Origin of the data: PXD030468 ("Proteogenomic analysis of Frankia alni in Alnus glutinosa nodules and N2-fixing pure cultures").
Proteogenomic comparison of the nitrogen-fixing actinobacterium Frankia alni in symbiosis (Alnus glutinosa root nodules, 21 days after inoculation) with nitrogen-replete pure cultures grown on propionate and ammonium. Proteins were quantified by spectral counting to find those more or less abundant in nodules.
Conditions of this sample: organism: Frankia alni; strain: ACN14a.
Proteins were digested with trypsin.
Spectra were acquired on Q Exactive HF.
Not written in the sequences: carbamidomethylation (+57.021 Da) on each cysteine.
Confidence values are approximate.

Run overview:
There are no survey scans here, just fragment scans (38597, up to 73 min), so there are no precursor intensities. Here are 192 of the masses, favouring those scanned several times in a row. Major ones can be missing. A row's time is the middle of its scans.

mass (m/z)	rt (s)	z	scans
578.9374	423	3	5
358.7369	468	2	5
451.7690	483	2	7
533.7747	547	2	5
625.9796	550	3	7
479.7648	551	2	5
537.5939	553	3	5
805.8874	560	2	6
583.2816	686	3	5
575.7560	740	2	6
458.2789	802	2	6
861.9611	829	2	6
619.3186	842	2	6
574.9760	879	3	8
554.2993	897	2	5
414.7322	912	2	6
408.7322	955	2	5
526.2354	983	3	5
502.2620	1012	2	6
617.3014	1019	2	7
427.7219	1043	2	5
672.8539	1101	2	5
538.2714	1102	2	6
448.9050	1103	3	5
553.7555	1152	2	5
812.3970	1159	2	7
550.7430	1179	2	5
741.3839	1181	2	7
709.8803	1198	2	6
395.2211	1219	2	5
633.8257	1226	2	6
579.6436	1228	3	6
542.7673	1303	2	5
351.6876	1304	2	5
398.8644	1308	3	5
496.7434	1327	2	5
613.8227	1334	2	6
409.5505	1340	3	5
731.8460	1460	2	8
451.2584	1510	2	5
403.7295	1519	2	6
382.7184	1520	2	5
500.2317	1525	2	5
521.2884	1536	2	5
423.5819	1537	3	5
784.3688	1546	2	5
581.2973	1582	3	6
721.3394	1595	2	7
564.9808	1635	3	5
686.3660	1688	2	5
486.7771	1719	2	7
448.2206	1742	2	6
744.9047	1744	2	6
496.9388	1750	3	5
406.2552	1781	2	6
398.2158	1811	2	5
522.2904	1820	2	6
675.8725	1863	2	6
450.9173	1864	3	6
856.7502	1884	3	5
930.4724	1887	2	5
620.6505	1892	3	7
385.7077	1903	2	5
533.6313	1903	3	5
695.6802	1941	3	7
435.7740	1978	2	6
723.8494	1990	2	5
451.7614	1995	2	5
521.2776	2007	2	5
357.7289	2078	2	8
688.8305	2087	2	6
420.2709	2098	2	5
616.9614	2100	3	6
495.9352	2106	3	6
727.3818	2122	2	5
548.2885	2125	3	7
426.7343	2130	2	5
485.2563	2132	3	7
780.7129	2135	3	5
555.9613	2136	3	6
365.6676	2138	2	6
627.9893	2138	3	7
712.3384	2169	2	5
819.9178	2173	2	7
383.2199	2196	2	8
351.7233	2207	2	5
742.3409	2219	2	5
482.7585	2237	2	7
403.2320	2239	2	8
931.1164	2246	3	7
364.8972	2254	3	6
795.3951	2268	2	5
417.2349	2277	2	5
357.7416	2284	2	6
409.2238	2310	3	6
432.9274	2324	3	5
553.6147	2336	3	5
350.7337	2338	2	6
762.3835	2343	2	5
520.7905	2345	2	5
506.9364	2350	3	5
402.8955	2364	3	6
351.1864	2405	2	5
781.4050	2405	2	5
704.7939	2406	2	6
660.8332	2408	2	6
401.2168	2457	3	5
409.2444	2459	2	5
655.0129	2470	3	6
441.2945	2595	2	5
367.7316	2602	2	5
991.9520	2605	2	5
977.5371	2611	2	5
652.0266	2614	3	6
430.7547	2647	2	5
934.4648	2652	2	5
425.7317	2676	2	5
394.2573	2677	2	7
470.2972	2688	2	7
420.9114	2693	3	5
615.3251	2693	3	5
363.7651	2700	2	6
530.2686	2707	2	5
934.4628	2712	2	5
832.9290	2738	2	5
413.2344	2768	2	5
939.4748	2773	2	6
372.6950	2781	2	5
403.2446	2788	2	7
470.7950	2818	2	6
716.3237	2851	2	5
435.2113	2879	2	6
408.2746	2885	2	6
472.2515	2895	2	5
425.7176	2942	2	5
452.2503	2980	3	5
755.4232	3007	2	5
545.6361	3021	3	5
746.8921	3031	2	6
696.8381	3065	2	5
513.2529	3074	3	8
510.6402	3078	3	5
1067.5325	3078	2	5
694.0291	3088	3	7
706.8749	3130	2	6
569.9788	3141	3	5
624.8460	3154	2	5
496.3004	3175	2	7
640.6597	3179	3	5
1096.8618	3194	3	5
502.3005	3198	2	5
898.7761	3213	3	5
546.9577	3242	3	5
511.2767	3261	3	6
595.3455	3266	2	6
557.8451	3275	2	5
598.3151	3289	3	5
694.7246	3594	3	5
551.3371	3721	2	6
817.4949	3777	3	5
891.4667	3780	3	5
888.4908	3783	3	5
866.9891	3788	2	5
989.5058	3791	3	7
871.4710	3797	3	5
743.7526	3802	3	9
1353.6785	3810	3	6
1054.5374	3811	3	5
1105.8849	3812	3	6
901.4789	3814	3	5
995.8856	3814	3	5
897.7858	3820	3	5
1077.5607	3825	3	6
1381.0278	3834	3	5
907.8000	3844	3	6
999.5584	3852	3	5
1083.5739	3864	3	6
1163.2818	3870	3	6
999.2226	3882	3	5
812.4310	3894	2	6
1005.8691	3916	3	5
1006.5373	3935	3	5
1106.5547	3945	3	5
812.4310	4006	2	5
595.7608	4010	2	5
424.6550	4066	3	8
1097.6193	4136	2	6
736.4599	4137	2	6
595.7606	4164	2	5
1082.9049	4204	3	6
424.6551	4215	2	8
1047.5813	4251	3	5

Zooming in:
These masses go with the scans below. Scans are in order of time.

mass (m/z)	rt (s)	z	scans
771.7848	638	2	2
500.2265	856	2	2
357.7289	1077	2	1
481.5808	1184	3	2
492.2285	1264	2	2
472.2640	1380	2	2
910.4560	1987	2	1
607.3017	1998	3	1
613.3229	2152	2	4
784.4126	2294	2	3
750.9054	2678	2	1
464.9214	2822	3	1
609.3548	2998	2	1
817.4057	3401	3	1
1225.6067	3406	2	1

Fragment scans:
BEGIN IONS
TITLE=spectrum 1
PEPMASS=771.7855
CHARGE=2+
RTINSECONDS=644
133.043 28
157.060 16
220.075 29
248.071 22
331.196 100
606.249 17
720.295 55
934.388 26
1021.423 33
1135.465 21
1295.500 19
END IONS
Peak identities: {"331.20": "y3", "606.25": "y5", "934.39": "y8", "1021.42": "y9", "1135.47": "y10", "1295.50": "y11", "248.07": "b2", "133.04": "a1", "220.08": "a2"}
Peptide call: CSCNSNVDCDPSK
Confidence: 0.75
Other possibilities: CSCNSDVNCDPSK (confidence 0.15)

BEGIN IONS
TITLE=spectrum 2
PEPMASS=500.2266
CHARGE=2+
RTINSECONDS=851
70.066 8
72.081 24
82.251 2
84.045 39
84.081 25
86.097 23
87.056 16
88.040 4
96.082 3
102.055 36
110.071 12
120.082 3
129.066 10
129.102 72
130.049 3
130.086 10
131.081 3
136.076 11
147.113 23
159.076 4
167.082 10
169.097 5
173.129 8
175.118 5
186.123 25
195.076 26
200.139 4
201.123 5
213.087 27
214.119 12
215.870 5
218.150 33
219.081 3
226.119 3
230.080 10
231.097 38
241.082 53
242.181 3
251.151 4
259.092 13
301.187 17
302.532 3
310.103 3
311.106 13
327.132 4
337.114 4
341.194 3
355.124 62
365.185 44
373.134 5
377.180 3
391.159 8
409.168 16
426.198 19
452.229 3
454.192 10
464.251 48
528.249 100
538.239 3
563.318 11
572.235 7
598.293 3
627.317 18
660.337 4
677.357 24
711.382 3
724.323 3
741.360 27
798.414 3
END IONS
Peak identities: {"147.11": "y1", "218.15": "y2", "365.19": "y3", "528.25": "y4", "627.32": "y5", "741.36": "y6", "259.09": "b2", "373.13": "b3", "129.10": "y1-H2O", "130.09": "y1-NH3", "200.14": "y2-H2O", "201.12": "y2-NH3", "301.19": "y3-CH4SO", "464.25": "y4-CH4SO", "563.32": "y5-CH4SO", "677.36": "y6-CH4SO", "241.08": "b2-H2O", "355.12": "b3-H2O", "454.19": "b4-H2O", "102.06": "a1", "231.10": "a2", "186.12": "internal NV-CO", "214.12": "internal NV", "219.08": "internal M(+15.99)A", "311.11": "internal YM(+15.99)", "377.18": "internal NVY", "72.08": "immonium V", "84.05": "immonium E-H2O", "84.08": "immonium K-NH3", "87.06": "immonium N", "136.08": "immonium Y"}
Peptide call: EENVYM(+15.99)AK
Confidence: 0.99

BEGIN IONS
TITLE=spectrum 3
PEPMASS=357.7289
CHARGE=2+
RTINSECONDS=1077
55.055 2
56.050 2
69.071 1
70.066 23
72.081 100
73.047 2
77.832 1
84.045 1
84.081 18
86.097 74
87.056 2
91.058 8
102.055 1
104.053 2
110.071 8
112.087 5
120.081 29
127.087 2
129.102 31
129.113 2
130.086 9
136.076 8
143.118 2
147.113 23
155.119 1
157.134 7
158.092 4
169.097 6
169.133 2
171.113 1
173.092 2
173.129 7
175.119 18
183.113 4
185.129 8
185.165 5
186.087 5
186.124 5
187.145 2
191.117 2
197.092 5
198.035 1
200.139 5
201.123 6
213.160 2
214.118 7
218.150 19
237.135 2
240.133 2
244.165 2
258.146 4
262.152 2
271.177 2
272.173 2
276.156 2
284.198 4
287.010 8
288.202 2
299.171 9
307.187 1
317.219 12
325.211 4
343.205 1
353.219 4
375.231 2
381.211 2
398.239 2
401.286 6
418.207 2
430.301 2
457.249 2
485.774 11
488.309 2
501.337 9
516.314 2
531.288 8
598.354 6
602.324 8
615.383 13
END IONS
Peak identities: {"147.11": "y1", "218.15": "y2", "317.22": "y3", "430.30": "y4", "501.34": "y5", "615.38": "y6", "214.12": "b2", "398.24": "b4", "129.10": "y1-H2O", "130.09": "y1-NH3", "200.14": "y2-H2O", "201.12": "y2-NH3", "598.35": "y6-NH3", "197.09": "b2-NH3", "381.21": "b4-NH3", "186.12": "a2", "143.12": "internal VA-CO", "157.13": "internal AL-CO", "158.09": "internal NA-CO", "171.11": "internal VA", "185.13": "internal AL", "185.17": "internal LV-CO", "186.09": "internal NA", "213.16": "internal LV", "284.20": "internal ALV", "299.17": "internal NAL", "72.08": "immonium V", "84.08": "immonium K-NH3", "86.10": "immonium L/I", "87.06": "immonium N"}
Peptide call: VNALVAK
Confidence: 0.95

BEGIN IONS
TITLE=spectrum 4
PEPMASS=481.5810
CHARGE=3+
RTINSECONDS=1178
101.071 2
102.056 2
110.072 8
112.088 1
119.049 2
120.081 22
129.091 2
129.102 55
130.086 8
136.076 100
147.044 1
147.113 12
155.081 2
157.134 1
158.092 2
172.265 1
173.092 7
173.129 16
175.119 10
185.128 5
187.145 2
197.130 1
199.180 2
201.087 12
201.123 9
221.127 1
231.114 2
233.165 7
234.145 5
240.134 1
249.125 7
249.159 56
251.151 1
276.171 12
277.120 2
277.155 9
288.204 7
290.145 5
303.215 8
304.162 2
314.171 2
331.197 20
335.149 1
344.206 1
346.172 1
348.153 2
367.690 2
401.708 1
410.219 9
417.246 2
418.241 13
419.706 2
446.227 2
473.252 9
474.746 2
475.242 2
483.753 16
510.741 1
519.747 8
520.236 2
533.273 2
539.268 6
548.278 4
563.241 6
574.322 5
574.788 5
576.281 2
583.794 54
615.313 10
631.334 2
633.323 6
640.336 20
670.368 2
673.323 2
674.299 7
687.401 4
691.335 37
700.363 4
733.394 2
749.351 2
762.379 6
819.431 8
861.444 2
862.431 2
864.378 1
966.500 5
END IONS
Peak identities: {"147.11": "y1", "303.22": "y2", "691.34": "y6", "346.17": "y6 2+", "819.43": "y7", "410.22": "y7 2+", "966.50": "y8", "483.75": "y8 2+", "548.28": "y9 2+", "583.79": "y10 2+", "640.34": "y11 2+", "277.16": "b2", "129.10": "y1-H2O", "130.09": "y1-NH3", "673.32": "y6-H2O", "401.71": "y7-NH3 2+", "474.75": "y8-H2O 2+", "475.24": "y8-NH3 2+", "539.27": "y9-H2O 2+", "574.79": "y10-H2O 2+", "631.33": "y11-H2O 2+", "249.16": "a2", "157.13": "internal LA-CO", "173.09": "internal AE-CO", "185.13": "internal LA", "201.09": "internal AE", "249.13": "internal EF-CO", "276.17": "internal FK", "277.12": "internal EF", "314.17": "internal LAE", "348.15": "internal AEF", "102.06": "immonium E", "112.09": "immonium R-NH3", "120.08": "immonium F", "136.08": "immonium Y"}
Peptide call: YLAEFKSGDERK
Confidence: 0.98

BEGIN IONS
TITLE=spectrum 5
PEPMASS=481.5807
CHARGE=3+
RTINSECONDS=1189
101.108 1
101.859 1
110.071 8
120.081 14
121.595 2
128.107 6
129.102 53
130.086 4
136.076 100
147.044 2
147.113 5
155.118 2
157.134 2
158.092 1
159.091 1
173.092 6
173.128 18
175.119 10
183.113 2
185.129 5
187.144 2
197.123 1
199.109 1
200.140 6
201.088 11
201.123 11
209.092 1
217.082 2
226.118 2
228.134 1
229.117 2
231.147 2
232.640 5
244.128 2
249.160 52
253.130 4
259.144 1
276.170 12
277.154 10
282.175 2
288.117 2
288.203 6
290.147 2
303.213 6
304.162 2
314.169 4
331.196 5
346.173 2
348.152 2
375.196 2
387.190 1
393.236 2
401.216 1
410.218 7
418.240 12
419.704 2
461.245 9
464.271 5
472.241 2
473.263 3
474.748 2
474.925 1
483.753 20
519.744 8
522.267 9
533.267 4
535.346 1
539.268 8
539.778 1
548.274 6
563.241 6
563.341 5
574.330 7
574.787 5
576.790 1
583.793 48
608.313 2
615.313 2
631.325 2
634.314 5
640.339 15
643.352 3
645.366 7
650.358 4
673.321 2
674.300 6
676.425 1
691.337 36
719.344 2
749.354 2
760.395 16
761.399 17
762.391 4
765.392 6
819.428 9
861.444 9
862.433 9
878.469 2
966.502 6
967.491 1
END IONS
The same precursor as scan 4 and at about the same time. Recurring here: scan 4's y6 2+, y7, y7 2+, y8, y8 2+, y9 2+, y10 2+ and y11 2+.
Peak identities: {"147.11": "y1", "303.21": "y2", "691.34": "y6", "346.17": "y6 2+", "819.43": "y7", "410.22": "y7 2+", "966.50": "y8", "483.75": "y8 2+", "548.27": "y9 2+", "583.79": "y10 2+", "640.34": "y11 2+", "277.15": "b2", "129.10": "y1-H2O", "130.09": "y1-NH3", "673.32": "y6-H2O", "674.30": "y6-NH3", "401.22": "y7-H2O 2+", "474.75": "y8-H2O 2+", "539.27": "y9-H2O 2+", "574.79": "y10-H2O 2+", "631.33": "y11-H2O 2+", "259.14": "b2-H2O", "249.16": "a2", "157.13": "internal LA-CO", "173.09": "internal AE-CO", "185.13": "internal LA", "201.09": "internal AE", "276.17": "internal FK", "314.17": "internal LAE", "348.15": "internal AEF", "101.11": "immonium K", "120.08": "immonium F", "136.08": "immonium Y"}
Peptide call: YLAEFKSGDERK
Confidence: 0.95
Other possibilities: YLAEFKSGEDRK (confidence 0.05)

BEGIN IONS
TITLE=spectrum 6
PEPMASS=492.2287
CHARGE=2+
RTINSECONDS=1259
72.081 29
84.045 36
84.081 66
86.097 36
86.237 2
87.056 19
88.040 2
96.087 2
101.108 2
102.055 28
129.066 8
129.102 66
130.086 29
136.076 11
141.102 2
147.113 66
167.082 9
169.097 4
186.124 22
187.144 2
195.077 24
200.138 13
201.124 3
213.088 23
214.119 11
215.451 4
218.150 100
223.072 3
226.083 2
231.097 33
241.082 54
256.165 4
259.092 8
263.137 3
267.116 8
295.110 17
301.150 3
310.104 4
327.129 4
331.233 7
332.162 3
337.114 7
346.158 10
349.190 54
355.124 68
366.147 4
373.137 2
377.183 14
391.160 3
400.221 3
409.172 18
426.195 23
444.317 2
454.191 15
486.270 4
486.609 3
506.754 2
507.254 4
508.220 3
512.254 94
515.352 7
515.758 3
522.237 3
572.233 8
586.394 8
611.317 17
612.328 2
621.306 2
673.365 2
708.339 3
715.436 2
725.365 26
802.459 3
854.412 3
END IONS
Against scan 2, this peptide measures about 16.00 Da lighter. The peaks in common include that scan's b2, b3, y1 and y2. Shifted by that mass: scan 2's y3 to 349.19, y4 to 512.25, y5 to 611.32, y6 to 725.37.
Peak identities: {"147.11": "y1", "218.15": "y2", "349.19": "y3", "512.25": "y4", "611.32": "y5", "725.37": "y6", "854.41": "y7", "259.09": "b2", "373.14": "b3", "129.10": "y1-H2O", "130.09": "y1-NH3", "200.14": "y2-H2O", "201.12": "y2-NH3", "332.16": "y3-NH3", "708.34": "y6-NH3", "241.08": "b2-H2O", "355.12": "b3-H2O", "454.19": "b4-H2O", "102.06": "a1", "231.10": "a2", "214.12": "internal NV", "263.14": "internal VY", "267.12": "internal YM-CO", "295.11": "internal YM", "366.15": "internal YMA", "377.18": "internal NVY", "508.22": "internal NVYM", "72.08": "immonium V", "84.05": "immonium E-H2O", "84.08": "immonium K-NH3", "87.06": "immonium N", "101.11": "immonium K", "136.08": "immonium Y"}
Peptide call: EENVYMAK
Confidence: 0.99
Likely also present: KGDKVGSSEAALLAK, 3+, precursor 491.95. Ions: b2 186.12, b3 301.15, y3 331.23, y4 444.32, y5 515.35, y6 586.39, y7 715.44

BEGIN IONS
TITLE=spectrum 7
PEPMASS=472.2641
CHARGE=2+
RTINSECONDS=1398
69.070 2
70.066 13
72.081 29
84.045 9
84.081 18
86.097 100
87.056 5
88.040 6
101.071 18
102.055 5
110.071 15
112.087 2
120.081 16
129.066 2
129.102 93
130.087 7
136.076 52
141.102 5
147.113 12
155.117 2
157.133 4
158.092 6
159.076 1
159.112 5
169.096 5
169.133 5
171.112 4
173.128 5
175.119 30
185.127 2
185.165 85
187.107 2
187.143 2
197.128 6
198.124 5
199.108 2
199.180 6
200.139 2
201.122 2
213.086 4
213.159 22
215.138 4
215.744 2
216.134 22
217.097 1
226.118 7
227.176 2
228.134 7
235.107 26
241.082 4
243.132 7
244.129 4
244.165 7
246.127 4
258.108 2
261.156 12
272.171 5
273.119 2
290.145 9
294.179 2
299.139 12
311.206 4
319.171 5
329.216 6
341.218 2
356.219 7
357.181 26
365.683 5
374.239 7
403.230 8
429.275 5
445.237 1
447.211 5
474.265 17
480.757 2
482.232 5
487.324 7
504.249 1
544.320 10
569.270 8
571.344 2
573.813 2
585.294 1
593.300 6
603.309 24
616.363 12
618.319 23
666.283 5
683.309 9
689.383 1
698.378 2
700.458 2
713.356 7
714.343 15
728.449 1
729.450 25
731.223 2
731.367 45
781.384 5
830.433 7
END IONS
Peak identities: {"175.12": "y1", "290.15": "y2", "403.23": "y3", "474.27": "y4", "603.31": "y5", "731.37": "y6", "830.43": "y7", "213.16": "b2", "341.22": "b3", "158.09": "y1-NH3", "273.12": "y2-NH3", "585.29": "y5-H2O", "713.36": "y6-H2O", "714.34": "y6-NH3", "357.18": "y6-H2O 2+", "185.17": "a2", "157.13": "internal AL-CO", "185.13": "internal AL", "200.14": "internal VQ-CO", "228.13": "internal VQ", "258.11": "internal QE", "72.08": "immonium V", "84.05": "immonium E-H2O", "86.10": "immonium L/I", "88.04": "immonium D", "101.07": "immonium Q", "102.06": "immonium E", "112.09": "immonium R-NH3"}
Peptide call: IVQEALDR
Confidence: 0.70
Other possibilities: LVQEALDR (confidence 0.25)
Likely also present: DFNSYGSR, 2+, precursor 473.21. Ions: y3 319.17, y4 482.23, y5 569.27, y6 683.31

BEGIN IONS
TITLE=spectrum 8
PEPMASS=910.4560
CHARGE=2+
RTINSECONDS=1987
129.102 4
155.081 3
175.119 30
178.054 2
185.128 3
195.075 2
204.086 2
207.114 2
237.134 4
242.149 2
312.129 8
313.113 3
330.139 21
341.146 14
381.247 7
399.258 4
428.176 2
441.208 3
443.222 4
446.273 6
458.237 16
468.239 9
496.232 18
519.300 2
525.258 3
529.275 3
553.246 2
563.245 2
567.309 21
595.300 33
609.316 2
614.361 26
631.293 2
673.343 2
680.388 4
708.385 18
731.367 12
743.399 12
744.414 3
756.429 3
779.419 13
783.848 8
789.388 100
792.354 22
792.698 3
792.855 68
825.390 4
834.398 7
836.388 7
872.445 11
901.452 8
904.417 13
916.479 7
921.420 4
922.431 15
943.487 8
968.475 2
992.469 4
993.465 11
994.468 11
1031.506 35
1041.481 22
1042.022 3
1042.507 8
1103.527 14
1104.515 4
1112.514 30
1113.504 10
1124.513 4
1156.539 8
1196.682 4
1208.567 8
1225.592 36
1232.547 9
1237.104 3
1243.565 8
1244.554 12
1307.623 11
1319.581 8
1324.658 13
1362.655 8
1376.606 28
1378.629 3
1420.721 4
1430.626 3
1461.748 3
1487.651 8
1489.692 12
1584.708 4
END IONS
Peak identities: {"175.12": "y1", "458.24": "y4", "529.28": "y5", "789.39": "y7", "904.42": "y8", "1041.48": "y9", "1112.51": "y10", "1225.59": "y11", "1324.66": "y12", "1461.75": "y13", "731.37": "y13 2+", "825.39": "y15 2+", "496.23": "b5", "595.30": "b6", "708.39": "b7", "779.42": "b8", "916.48": "b9", "1031.51": "b10", "1362.66": "b13", "441.21": "y4-NH3", "1208.57": "y11-NH3", "1307.62": "y12-NH3", "468.24": "a5", "567.31": "a6", "680.39": "a7", "901.45": "parent-H2O 2+", "185.13": "internal IA", "237.13": "internal HV"}
Peptide call: GLGMHVIAHDPYAPADR
Confidence: 0.90

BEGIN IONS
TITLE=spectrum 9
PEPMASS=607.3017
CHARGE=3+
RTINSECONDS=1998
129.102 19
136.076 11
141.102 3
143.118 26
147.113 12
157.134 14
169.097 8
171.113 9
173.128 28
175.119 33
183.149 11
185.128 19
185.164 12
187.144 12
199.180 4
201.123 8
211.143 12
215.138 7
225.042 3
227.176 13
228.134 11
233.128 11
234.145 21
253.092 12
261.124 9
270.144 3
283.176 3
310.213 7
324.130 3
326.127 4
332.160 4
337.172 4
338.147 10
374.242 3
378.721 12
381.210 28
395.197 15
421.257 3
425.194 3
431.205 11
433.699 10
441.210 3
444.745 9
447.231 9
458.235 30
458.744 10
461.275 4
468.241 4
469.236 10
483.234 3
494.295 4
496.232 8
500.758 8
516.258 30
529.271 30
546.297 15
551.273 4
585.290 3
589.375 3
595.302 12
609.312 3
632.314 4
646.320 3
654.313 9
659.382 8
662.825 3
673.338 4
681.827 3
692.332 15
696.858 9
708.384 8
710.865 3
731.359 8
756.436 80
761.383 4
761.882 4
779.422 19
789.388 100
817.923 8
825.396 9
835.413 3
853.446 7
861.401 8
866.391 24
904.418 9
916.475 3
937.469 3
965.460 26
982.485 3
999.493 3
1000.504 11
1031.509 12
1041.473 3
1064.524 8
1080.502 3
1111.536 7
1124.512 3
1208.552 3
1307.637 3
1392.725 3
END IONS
The same neutral mass as scan 8, in a different charge state and at about the same time. The peaks in common include that scan's y1, y4, y5, y7, y8, y9, y13 2+ and y15 2+.
Peak identities: {"175.12": "y1", "458.24": "y4", "529.27": "y5", "692.33": "y6", "789.39": "y7", "395.20": "y7 2+", "904.42": "y8", "1041.47": "y9", "731.36": "y13 2+", "825.40": "y15 2+", "171.11": "b2", "228.13": "b3", "496.23": "b5", "595.30": "b6", "708.38": "b7", "779.42": "b8", "916.48": "b9", "458.74": "b9 2+", "1031.51": "b10", "516.26": "b10 2+", "646.32": "b12 2+", "681.83": "b13 2+", "441.21": "y4-NH3", "1307.64": "y12-NH3", "381.21": "b8-H2O 2+", "143.12": "a2", "468.24": "a5", "141.10": "internal AP-CO", "157.13": "internal IA-CO", "169.10": "internal AP", "185.13": "internal IA", "233.13": "internal PY-CO", "253.09": "internal HD", "261.12": "internal PY", "324.13": "internal AHD", "326.13": "internal GMH", "332.16": "internal PYA", "421.26": "internal HVIA", "425.19": "internal GMHV", "136.08": "immonium Y"}
Peptide call: GLGMHVIAHDPYAPADR
Confidence: 0.99

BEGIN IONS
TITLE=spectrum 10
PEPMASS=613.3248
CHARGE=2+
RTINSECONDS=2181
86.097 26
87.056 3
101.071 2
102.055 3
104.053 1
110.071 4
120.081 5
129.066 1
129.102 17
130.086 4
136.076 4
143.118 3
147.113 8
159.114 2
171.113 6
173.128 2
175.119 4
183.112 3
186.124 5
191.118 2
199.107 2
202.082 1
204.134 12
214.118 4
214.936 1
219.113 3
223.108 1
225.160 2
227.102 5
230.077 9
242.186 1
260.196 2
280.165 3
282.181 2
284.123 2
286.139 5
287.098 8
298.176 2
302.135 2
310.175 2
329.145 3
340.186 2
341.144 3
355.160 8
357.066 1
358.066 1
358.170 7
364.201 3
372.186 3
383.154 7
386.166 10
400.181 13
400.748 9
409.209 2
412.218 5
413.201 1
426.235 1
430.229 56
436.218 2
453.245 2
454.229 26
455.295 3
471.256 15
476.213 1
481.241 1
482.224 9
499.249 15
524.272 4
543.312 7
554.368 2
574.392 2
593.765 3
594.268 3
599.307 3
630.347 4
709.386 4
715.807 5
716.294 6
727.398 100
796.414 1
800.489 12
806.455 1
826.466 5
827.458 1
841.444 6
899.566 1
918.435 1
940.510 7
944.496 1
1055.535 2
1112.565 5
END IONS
Peak identities: {"147.11": "y1", "204.13": "y2", "430.23": "y4", "543.31": "y5", "630.35": "y6", "727.40": "y7", "364.20": "y7 2+", "826.47": "y8", "940.51": "y9", "1055.54": "y10", "1112.57": "y11", "171.11": "b2", "286.14": "b3", "400.18": "b4", "499.25": "b5", "796.41": "b8", "129.10": "y1-H2O", "130.09": "y1-NH3", "186.12": "y2-H2O", "412.22": "y4-H2O", "413.20": "y4-NH3", "709.39": "y7-H2O", "383.15": "b4-NH3", "481.24": "b5-H2O", "482.22": "b5-NH3", "143.12": "a2", "372.19": "a4", "471.26": "a5", "199.11": "internal PE-CO", "202.08": "internal DN-CO", "214.12": "internal NV", "227.10": "internal PE", "230.08": "internal DN", "280.17": "internal PSL-H2O", "284.12": "internal PEG", "287.10": "internal GDN", "298.18": "internal PSL", "329.15": "internal DNV", "340.19": "internal LPE", "386.17": "internal GDNV", "524.27": "internal PSLPE", "86.10": "immonium L/I", "87.06": "immonium N", "102.06": "immonium E"}
Peptide call: LGDNVPSLPEGK
Confidence: 0.99

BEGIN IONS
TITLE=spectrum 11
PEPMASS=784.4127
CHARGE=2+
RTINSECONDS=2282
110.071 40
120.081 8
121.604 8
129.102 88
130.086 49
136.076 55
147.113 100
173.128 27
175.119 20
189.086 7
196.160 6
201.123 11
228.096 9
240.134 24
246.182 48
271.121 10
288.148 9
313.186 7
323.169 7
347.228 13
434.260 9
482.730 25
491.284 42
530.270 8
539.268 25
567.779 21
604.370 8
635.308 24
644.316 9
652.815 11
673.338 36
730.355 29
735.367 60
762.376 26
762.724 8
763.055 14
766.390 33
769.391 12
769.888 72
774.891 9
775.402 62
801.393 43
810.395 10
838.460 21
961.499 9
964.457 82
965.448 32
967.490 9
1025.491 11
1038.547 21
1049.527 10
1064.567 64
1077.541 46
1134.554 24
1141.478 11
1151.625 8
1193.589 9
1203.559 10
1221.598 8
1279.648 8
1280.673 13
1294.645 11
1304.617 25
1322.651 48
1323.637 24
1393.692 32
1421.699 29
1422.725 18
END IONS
Peak identities: {"147.11": "y1", "246.18": "y2", "347.23": "y3", "434.26": "y4", "491.28": "y5", "604.37": "y6", "838.46": "y8", "1038.55": "y10", "1151.63": "y11", "1280.67": "y12", "288.15": "b2", "530.27": "b4", "730.36": "b6", "801.39": "b7", "964.46": "b8", "482.73": "b8 2+", "1077.54": "b9", "539.27": "b9 2+", "1134.55": "b10", "567.78": "b10 2+", "1221.60": "b11", "1322.65": "b12", "1421.70": "b13", "129.10": "y1-H2O", "130.09": "y1-NH3", "271.12": "b2-NH3", "1203.56": "b11-H2O", "1304.62": "b12-H2O", "652.82": "b12-H2O 2+", "1193.59": "a11", "1294.65": "a12", "775.40": "parent-H2O 2+", "173.13": "internal TV-CO", "189.09": "internal ST", "201.12": "internal TV", "136.08": "immonium Y"}
Peptide call: MREIAEAYLGSTVK
Confidence: 0.99

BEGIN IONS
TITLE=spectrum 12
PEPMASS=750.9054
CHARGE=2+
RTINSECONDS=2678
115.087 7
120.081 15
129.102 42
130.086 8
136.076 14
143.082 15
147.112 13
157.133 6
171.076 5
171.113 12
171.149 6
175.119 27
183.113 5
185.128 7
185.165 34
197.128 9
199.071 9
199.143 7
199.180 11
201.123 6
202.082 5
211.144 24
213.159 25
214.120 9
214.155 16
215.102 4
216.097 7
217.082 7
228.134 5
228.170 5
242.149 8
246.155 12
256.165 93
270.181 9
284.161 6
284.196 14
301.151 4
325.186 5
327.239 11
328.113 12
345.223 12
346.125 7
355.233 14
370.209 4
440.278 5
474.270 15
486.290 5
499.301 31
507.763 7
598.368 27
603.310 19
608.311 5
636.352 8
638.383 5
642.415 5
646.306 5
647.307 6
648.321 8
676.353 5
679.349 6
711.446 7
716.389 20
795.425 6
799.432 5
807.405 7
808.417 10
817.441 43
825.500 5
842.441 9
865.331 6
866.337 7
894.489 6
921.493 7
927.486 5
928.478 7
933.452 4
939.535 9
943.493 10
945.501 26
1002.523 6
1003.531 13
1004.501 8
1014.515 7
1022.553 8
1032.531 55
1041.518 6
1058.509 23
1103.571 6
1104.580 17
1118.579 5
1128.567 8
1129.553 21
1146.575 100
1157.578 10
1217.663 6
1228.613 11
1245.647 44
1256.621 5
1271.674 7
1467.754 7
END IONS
Peak identities: {"175.12": "y1", "246.16": "y2", "345.22": "y3", "474.27": "y4", "603.31": "y5", "716.39": "y6", "817.44": "y7", "945.50": "y8", "1032.53": "y9", "1146.58": "y10", "1245.65": "y11", "143.08": "b2", "256.17": "b3", "355.23": "b4", "799.43": "y7-H2O", "927.49": "y8-H2O", "928.48": "y8-NH3", "1014.52": "y9-H2O", "507.76": "y9-H2O 2+", "1128.57": "y10-H2O", "1129.55": "y10-NH3", "1228.61": "y11-NH3", "115.09": "a2", "228.17": "a3", "327.24": "a4", "157.13": "internal AI-CO", "171.11": "internal VA", "185.13": "internal AI", "185.17": "internal IV-CO", "202.08": "internal NS", "213.16": "internal IV", "214.12": "internal VN", "216.10": "internal SQ", "284.20": "internal AIV", "301.15": "internal VNS"}
Peptide call: AAIVNSQTLEEVAR
Confidence: 0.99

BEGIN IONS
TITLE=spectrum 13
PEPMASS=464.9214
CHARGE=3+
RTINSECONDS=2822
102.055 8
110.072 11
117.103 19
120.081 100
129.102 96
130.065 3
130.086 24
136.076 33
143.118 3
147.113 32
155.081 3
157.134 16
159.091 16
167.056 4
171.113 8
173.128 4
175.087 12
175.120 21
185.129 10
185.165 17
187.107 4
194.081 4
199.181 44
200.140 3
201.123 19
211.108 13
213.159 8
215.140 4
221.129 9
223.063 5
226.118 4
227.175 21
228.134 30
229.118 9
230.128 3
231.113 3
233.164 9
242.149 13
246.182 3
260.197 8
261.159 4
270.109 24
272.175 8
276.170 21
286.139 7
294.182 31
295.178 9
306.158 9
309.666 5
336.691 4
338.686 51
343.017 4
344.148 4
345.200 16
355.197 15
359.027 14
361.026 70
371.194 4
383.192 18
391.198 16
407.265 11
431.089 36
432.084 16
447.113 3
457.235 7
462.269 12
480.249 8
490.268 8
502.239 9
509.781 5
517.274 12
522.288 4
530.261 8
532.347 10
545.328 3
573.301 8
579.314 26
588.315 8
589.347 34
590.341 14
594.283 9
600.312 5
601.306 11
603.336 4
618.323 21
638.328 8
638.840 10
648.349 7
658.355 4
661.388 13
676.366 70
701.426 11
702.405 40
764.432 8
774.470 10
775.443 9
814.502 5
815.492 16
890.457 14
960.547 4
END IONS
Peak identities: {"147.11": "y1", "294.18": "y2", "407.27": "y3", "522.29": "y4", "579.31": "y5", "676.37": "y6", "338.69": "y6 2+", "890.46": "y8", "509.78": "y9 2+", "228.13": "b2", "618.32": "b5", "309.67": "b5 2+", "129.10": "y1-H2O", "130.09": "y1-NH3", "276.17": "y2-H2O", "658.36": "y6-H2O", "211.11": "b2-NH3", "600.31": "b5-H2O", "200.14": "a2", "270.11": "internal PGD", "286.14": "internal GDI", "383.19": "internal PGDI", "391.20": "internal FKD", "490.27": "internal FKDV", "530.26": "internal PGDIF", "120.08": "immonium F"}
Peptide call: VQFKDVPGDIFK
Confidence: 0.99

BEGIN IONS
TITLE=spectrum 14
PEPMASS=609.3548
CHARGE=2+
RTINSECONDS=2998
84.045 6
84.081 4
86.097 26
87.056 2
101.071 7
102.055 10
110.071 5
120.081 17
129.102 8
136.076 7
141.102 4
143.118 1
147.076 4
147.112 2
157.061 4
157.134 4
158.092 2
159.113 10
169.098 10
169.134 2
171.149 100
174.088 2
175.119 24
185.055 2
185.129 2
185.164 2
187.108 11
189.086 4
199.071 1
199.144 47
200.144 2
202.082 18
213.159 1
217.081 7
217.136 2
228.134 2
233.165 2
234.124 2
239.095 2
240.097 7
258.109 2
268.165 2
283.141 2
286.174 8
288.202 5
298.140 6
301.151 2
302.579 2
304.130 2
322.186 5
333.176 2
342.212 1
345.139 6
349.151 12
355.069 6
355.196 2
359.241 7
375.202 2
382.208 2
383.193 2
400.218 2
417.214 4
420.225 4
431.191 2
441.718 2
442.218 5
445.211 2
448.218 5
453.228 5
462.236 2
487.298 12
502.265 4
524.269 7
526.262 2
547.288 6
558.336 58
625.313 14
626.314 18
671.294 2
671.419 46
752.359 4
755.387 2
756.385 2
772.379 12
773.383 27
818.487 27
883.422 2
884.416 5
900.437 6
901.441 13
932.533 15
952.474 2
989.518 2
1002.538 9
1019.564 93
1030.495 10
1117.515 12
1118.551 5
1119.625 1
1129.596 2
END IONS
Peak identities: {"175.12": "y1", "288.20": "y2", "359.24": "y3", "487.30": "y4", "558.34": "y5", "671.42": "y6", "818.49": "y7", "932.53": "y8", "1019.56": "y9", "199.14": "b2", "286.17": "b3", "400.22": "b4", "547.29": "b5", "158.09": "y1-NH3", "342.21": "y3-NH3", "1002.54": "y9-NH3", "268.17": "b3-H2O", "382.21": "b4-H2O", "383.19": "b4-NH3", "171.15": "a2", "157.13": "internal IA-CO", "174.09": "internal SN-CO", "185.13": "internal IA", "202.08": "internal SN", "283.14": "internal VSN-H2O", "301.15": "internal VSN", "349.15": "internal SNF", "375.20": "internal NFI", "448.22": "internal VSNF", "462.24": "internal SNFI", "84.05": "immonium Q-NH3", "86.10": "immonium L/I", "87.06": "immonium N", "101.07": "immonium Q", "120.08": "immonium F"}
Peptide call: VVSNFIAQALR
Confidence: 0.50
Other possibilities: VVSNFIAQAIR (confidence 0.50)
Likely also present: VSEQFTAMFR, 2+, precursor 608.29. Ions: b2 187.11, y2 322.19, y3 453.23, y4 524.27, y5 625.31, y6 772.38, y7 900.44

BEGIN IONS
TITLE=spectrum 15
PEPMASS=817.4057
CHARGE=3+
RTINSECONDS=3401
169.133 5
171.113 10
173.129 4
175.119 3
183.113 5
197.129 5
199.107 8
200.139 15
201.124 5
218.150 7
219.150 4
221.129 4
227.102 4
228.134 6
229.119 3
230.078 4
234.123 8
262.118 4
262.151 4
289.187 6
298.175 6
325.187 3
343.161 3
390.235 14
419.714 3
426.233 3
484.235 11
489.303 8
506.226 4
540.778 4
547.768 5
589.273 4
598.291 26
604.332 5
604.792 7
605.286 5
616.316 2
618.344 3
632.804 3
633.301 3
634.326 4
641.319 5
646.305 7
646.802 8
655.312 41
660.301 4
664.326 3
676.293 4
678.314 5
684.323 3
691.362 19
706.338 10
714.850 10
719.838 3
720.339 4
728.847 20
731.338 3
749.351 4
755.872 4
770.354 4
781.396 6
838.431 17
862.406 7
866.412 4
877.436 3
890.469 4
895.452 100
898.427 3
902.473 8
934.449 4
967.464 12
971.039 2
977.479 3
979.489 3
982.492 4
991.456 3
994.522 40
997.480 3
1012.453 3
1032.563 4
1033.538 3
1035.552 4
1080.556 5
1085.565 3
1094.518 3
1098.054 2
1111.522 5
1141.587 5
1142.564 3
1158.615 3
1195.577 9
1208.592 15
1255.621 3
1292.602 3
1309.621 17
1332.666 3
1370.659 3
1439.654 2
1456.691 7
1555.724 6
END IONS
Peak identities: {"218.15": "y2", "289.19": "y3", "390.24": "y4", "489.30": "y5", "604.33": "y6", "691.36": "y7", "895.45": "y9", "994.52": "y10", "1141.59": "y11", "1255.62": "y12", "1370.66": "y13", "977.48": "y18 2+", "298.18": "b3", "426.23": "b4", "634.33": "b6", "781.40": "b7", "419.71": "b8 2+", "967.46": "b9", "484.24": "b9 2+", "1080.56": "b10", "540.78": "b10 2+", "1195.58": "b11", "598.29": "b11 2+", "1309.62": "b12", "655.31": "b12 2+", "1456.69": "b13", "728.85": "b13 2+", "200.14": "y2-H2O", "201.12": "y2-NH3", "877.44": "y9-H2O", "616.32": "b6-H2O", "1292.60": "b12-NH3", "646.31": "b12-H2O 2+", "646.80": "b12-NH3 2+", "1439.65": "b13-NH3", "719.84": "b13-H2O 2+", "720.34": "b13-NH3 2+", "229.12": "internal LD", "230.08": "internal DN", "234.12": "internal NF-CO", "262.12": "internal NF", "343.16": "internal LDN"}
Peptide call: AP(+15.99)IQAHFGELDNFVGFSDVTAAK
Confidence: 0.70

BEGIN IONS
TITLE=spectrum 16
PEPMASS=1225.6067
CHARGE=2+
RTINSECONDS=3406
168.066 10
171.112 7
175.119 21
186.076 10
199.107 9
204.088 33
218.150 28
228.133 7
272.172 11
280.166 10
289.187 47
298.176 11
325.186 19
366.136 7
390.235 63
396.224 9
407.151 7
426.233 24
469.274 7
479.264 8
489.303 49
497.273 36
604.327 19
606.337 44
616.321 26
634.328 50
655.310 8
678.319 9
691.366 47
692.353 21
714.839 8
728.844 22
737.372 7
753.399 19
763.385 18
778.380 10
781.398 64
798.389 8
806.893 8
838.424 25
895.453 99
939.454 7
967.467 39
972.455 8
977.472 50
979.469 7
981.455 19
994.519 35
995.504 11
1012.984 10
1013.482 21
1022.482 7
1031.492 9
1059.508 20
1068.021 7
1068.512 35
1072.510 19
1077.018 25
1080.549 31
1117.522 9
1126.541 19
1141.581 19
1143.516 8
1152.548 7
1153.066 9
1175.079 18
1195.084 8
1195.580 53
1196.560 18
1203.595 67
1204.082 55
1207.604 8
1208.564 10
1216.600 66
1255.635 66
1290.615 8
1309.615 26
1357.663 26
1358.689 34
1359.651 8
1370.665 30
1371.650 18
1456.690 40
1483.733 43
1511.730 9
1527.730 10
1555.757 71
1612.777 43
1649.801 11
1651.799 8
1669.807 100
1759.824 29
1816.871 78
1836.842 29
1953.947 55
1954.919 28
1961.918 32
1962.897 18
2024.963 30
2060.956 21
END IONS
Peak identities: {"218.15": "y2", "289.19": "y3", "390.24": "y4", "489.30": "y5", "604.33": "y6", "691.37": "y7", "895.45": "y9", "994.52": "y10", "1141.58": "y11", "1255.64": "y12", "1370.67": "y13", "1483.73": "y14", "1669.81": "y16", "1816.87": "y17", "1953.95": "y18", "977.47": "y18 2+", "2024.96": "y19", "1012.98": "y19 2+", "1077.02": "y20 2+", "298.18": "b3", "426.23": "b4", "497.27": "b5", "634.33": "b6", "781.40": "b7", "838.42": "b8", "967.47": "b9", "1080.55": "b10", "1195.58": "b11", "1309.62": "b12", "655.31": "b12 2+", "1456.69": "b13", "728.84": "b13 2+", "1555.76": "b14", "778.38": "b14 2+", "1612.78": "b15", "806.89": "b15 2+", "1759.82": "b16", "1961.92": "b18", "981.46": "b18 2+", "2060.96": "b19", "1152.55": "b22 2+", "1651.80": "y16-H2O", "1068.02": "y20-H2O 2+", "1068.51": "y20-NH3 2+", "280.17": "b3-H2O", "479.26": "b5-H2O", "616.32": "b6-H2O", "763.39": "b7-H2O", "798.39": "b15-NH3 2+", "972.46": "b18-H2O 2+", "1022.48": "b19-NH3 2+", "1072.51": "b20-H2O 2+", "469.27": "a5", "606.34": "a6", "753.40": "a7", "1216.60": "parent-H2O 2+", "1013.48": "y19 2+ 13C"}
Peptide call: AP(+15.99)IQAHFGELDNFVGFSDVTAAK
Confidence: 0.70

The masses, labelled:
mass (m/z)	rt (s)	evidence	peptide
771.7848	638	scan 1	CSCNSNVDCDPSK (uncertain)
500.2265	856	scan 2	EENVYM(+15.99)AK
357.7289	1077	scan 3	VNALVAK
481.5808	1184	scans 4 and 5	YLAEFKSGDERK
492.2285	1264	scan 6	EENVYMAK
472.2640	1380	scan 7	IVQEALDR (I or L uncertain)
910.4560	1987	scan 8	GLGMHVIAHDPYAPADR
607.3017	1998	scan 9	GLGMHVIAHDPYAPADR
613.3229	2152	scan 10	LGDNVPSLPEGK
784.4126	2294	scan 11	MREIAEAYLGSTVK
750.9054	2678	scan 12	AAIVNSQTLEEVAR
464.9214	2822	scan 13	VQFKDVPGDIFK
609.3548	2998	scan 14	VVSNFIAQALR (I or L uncertain)
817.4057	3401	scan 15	AP(+15.99)IQAHFGELDNFVGFSDVTAAK (uncertain)
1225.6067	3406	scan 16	AP(+15.99)IQAHFGELDNFVGFSDVTAAK (uncertain)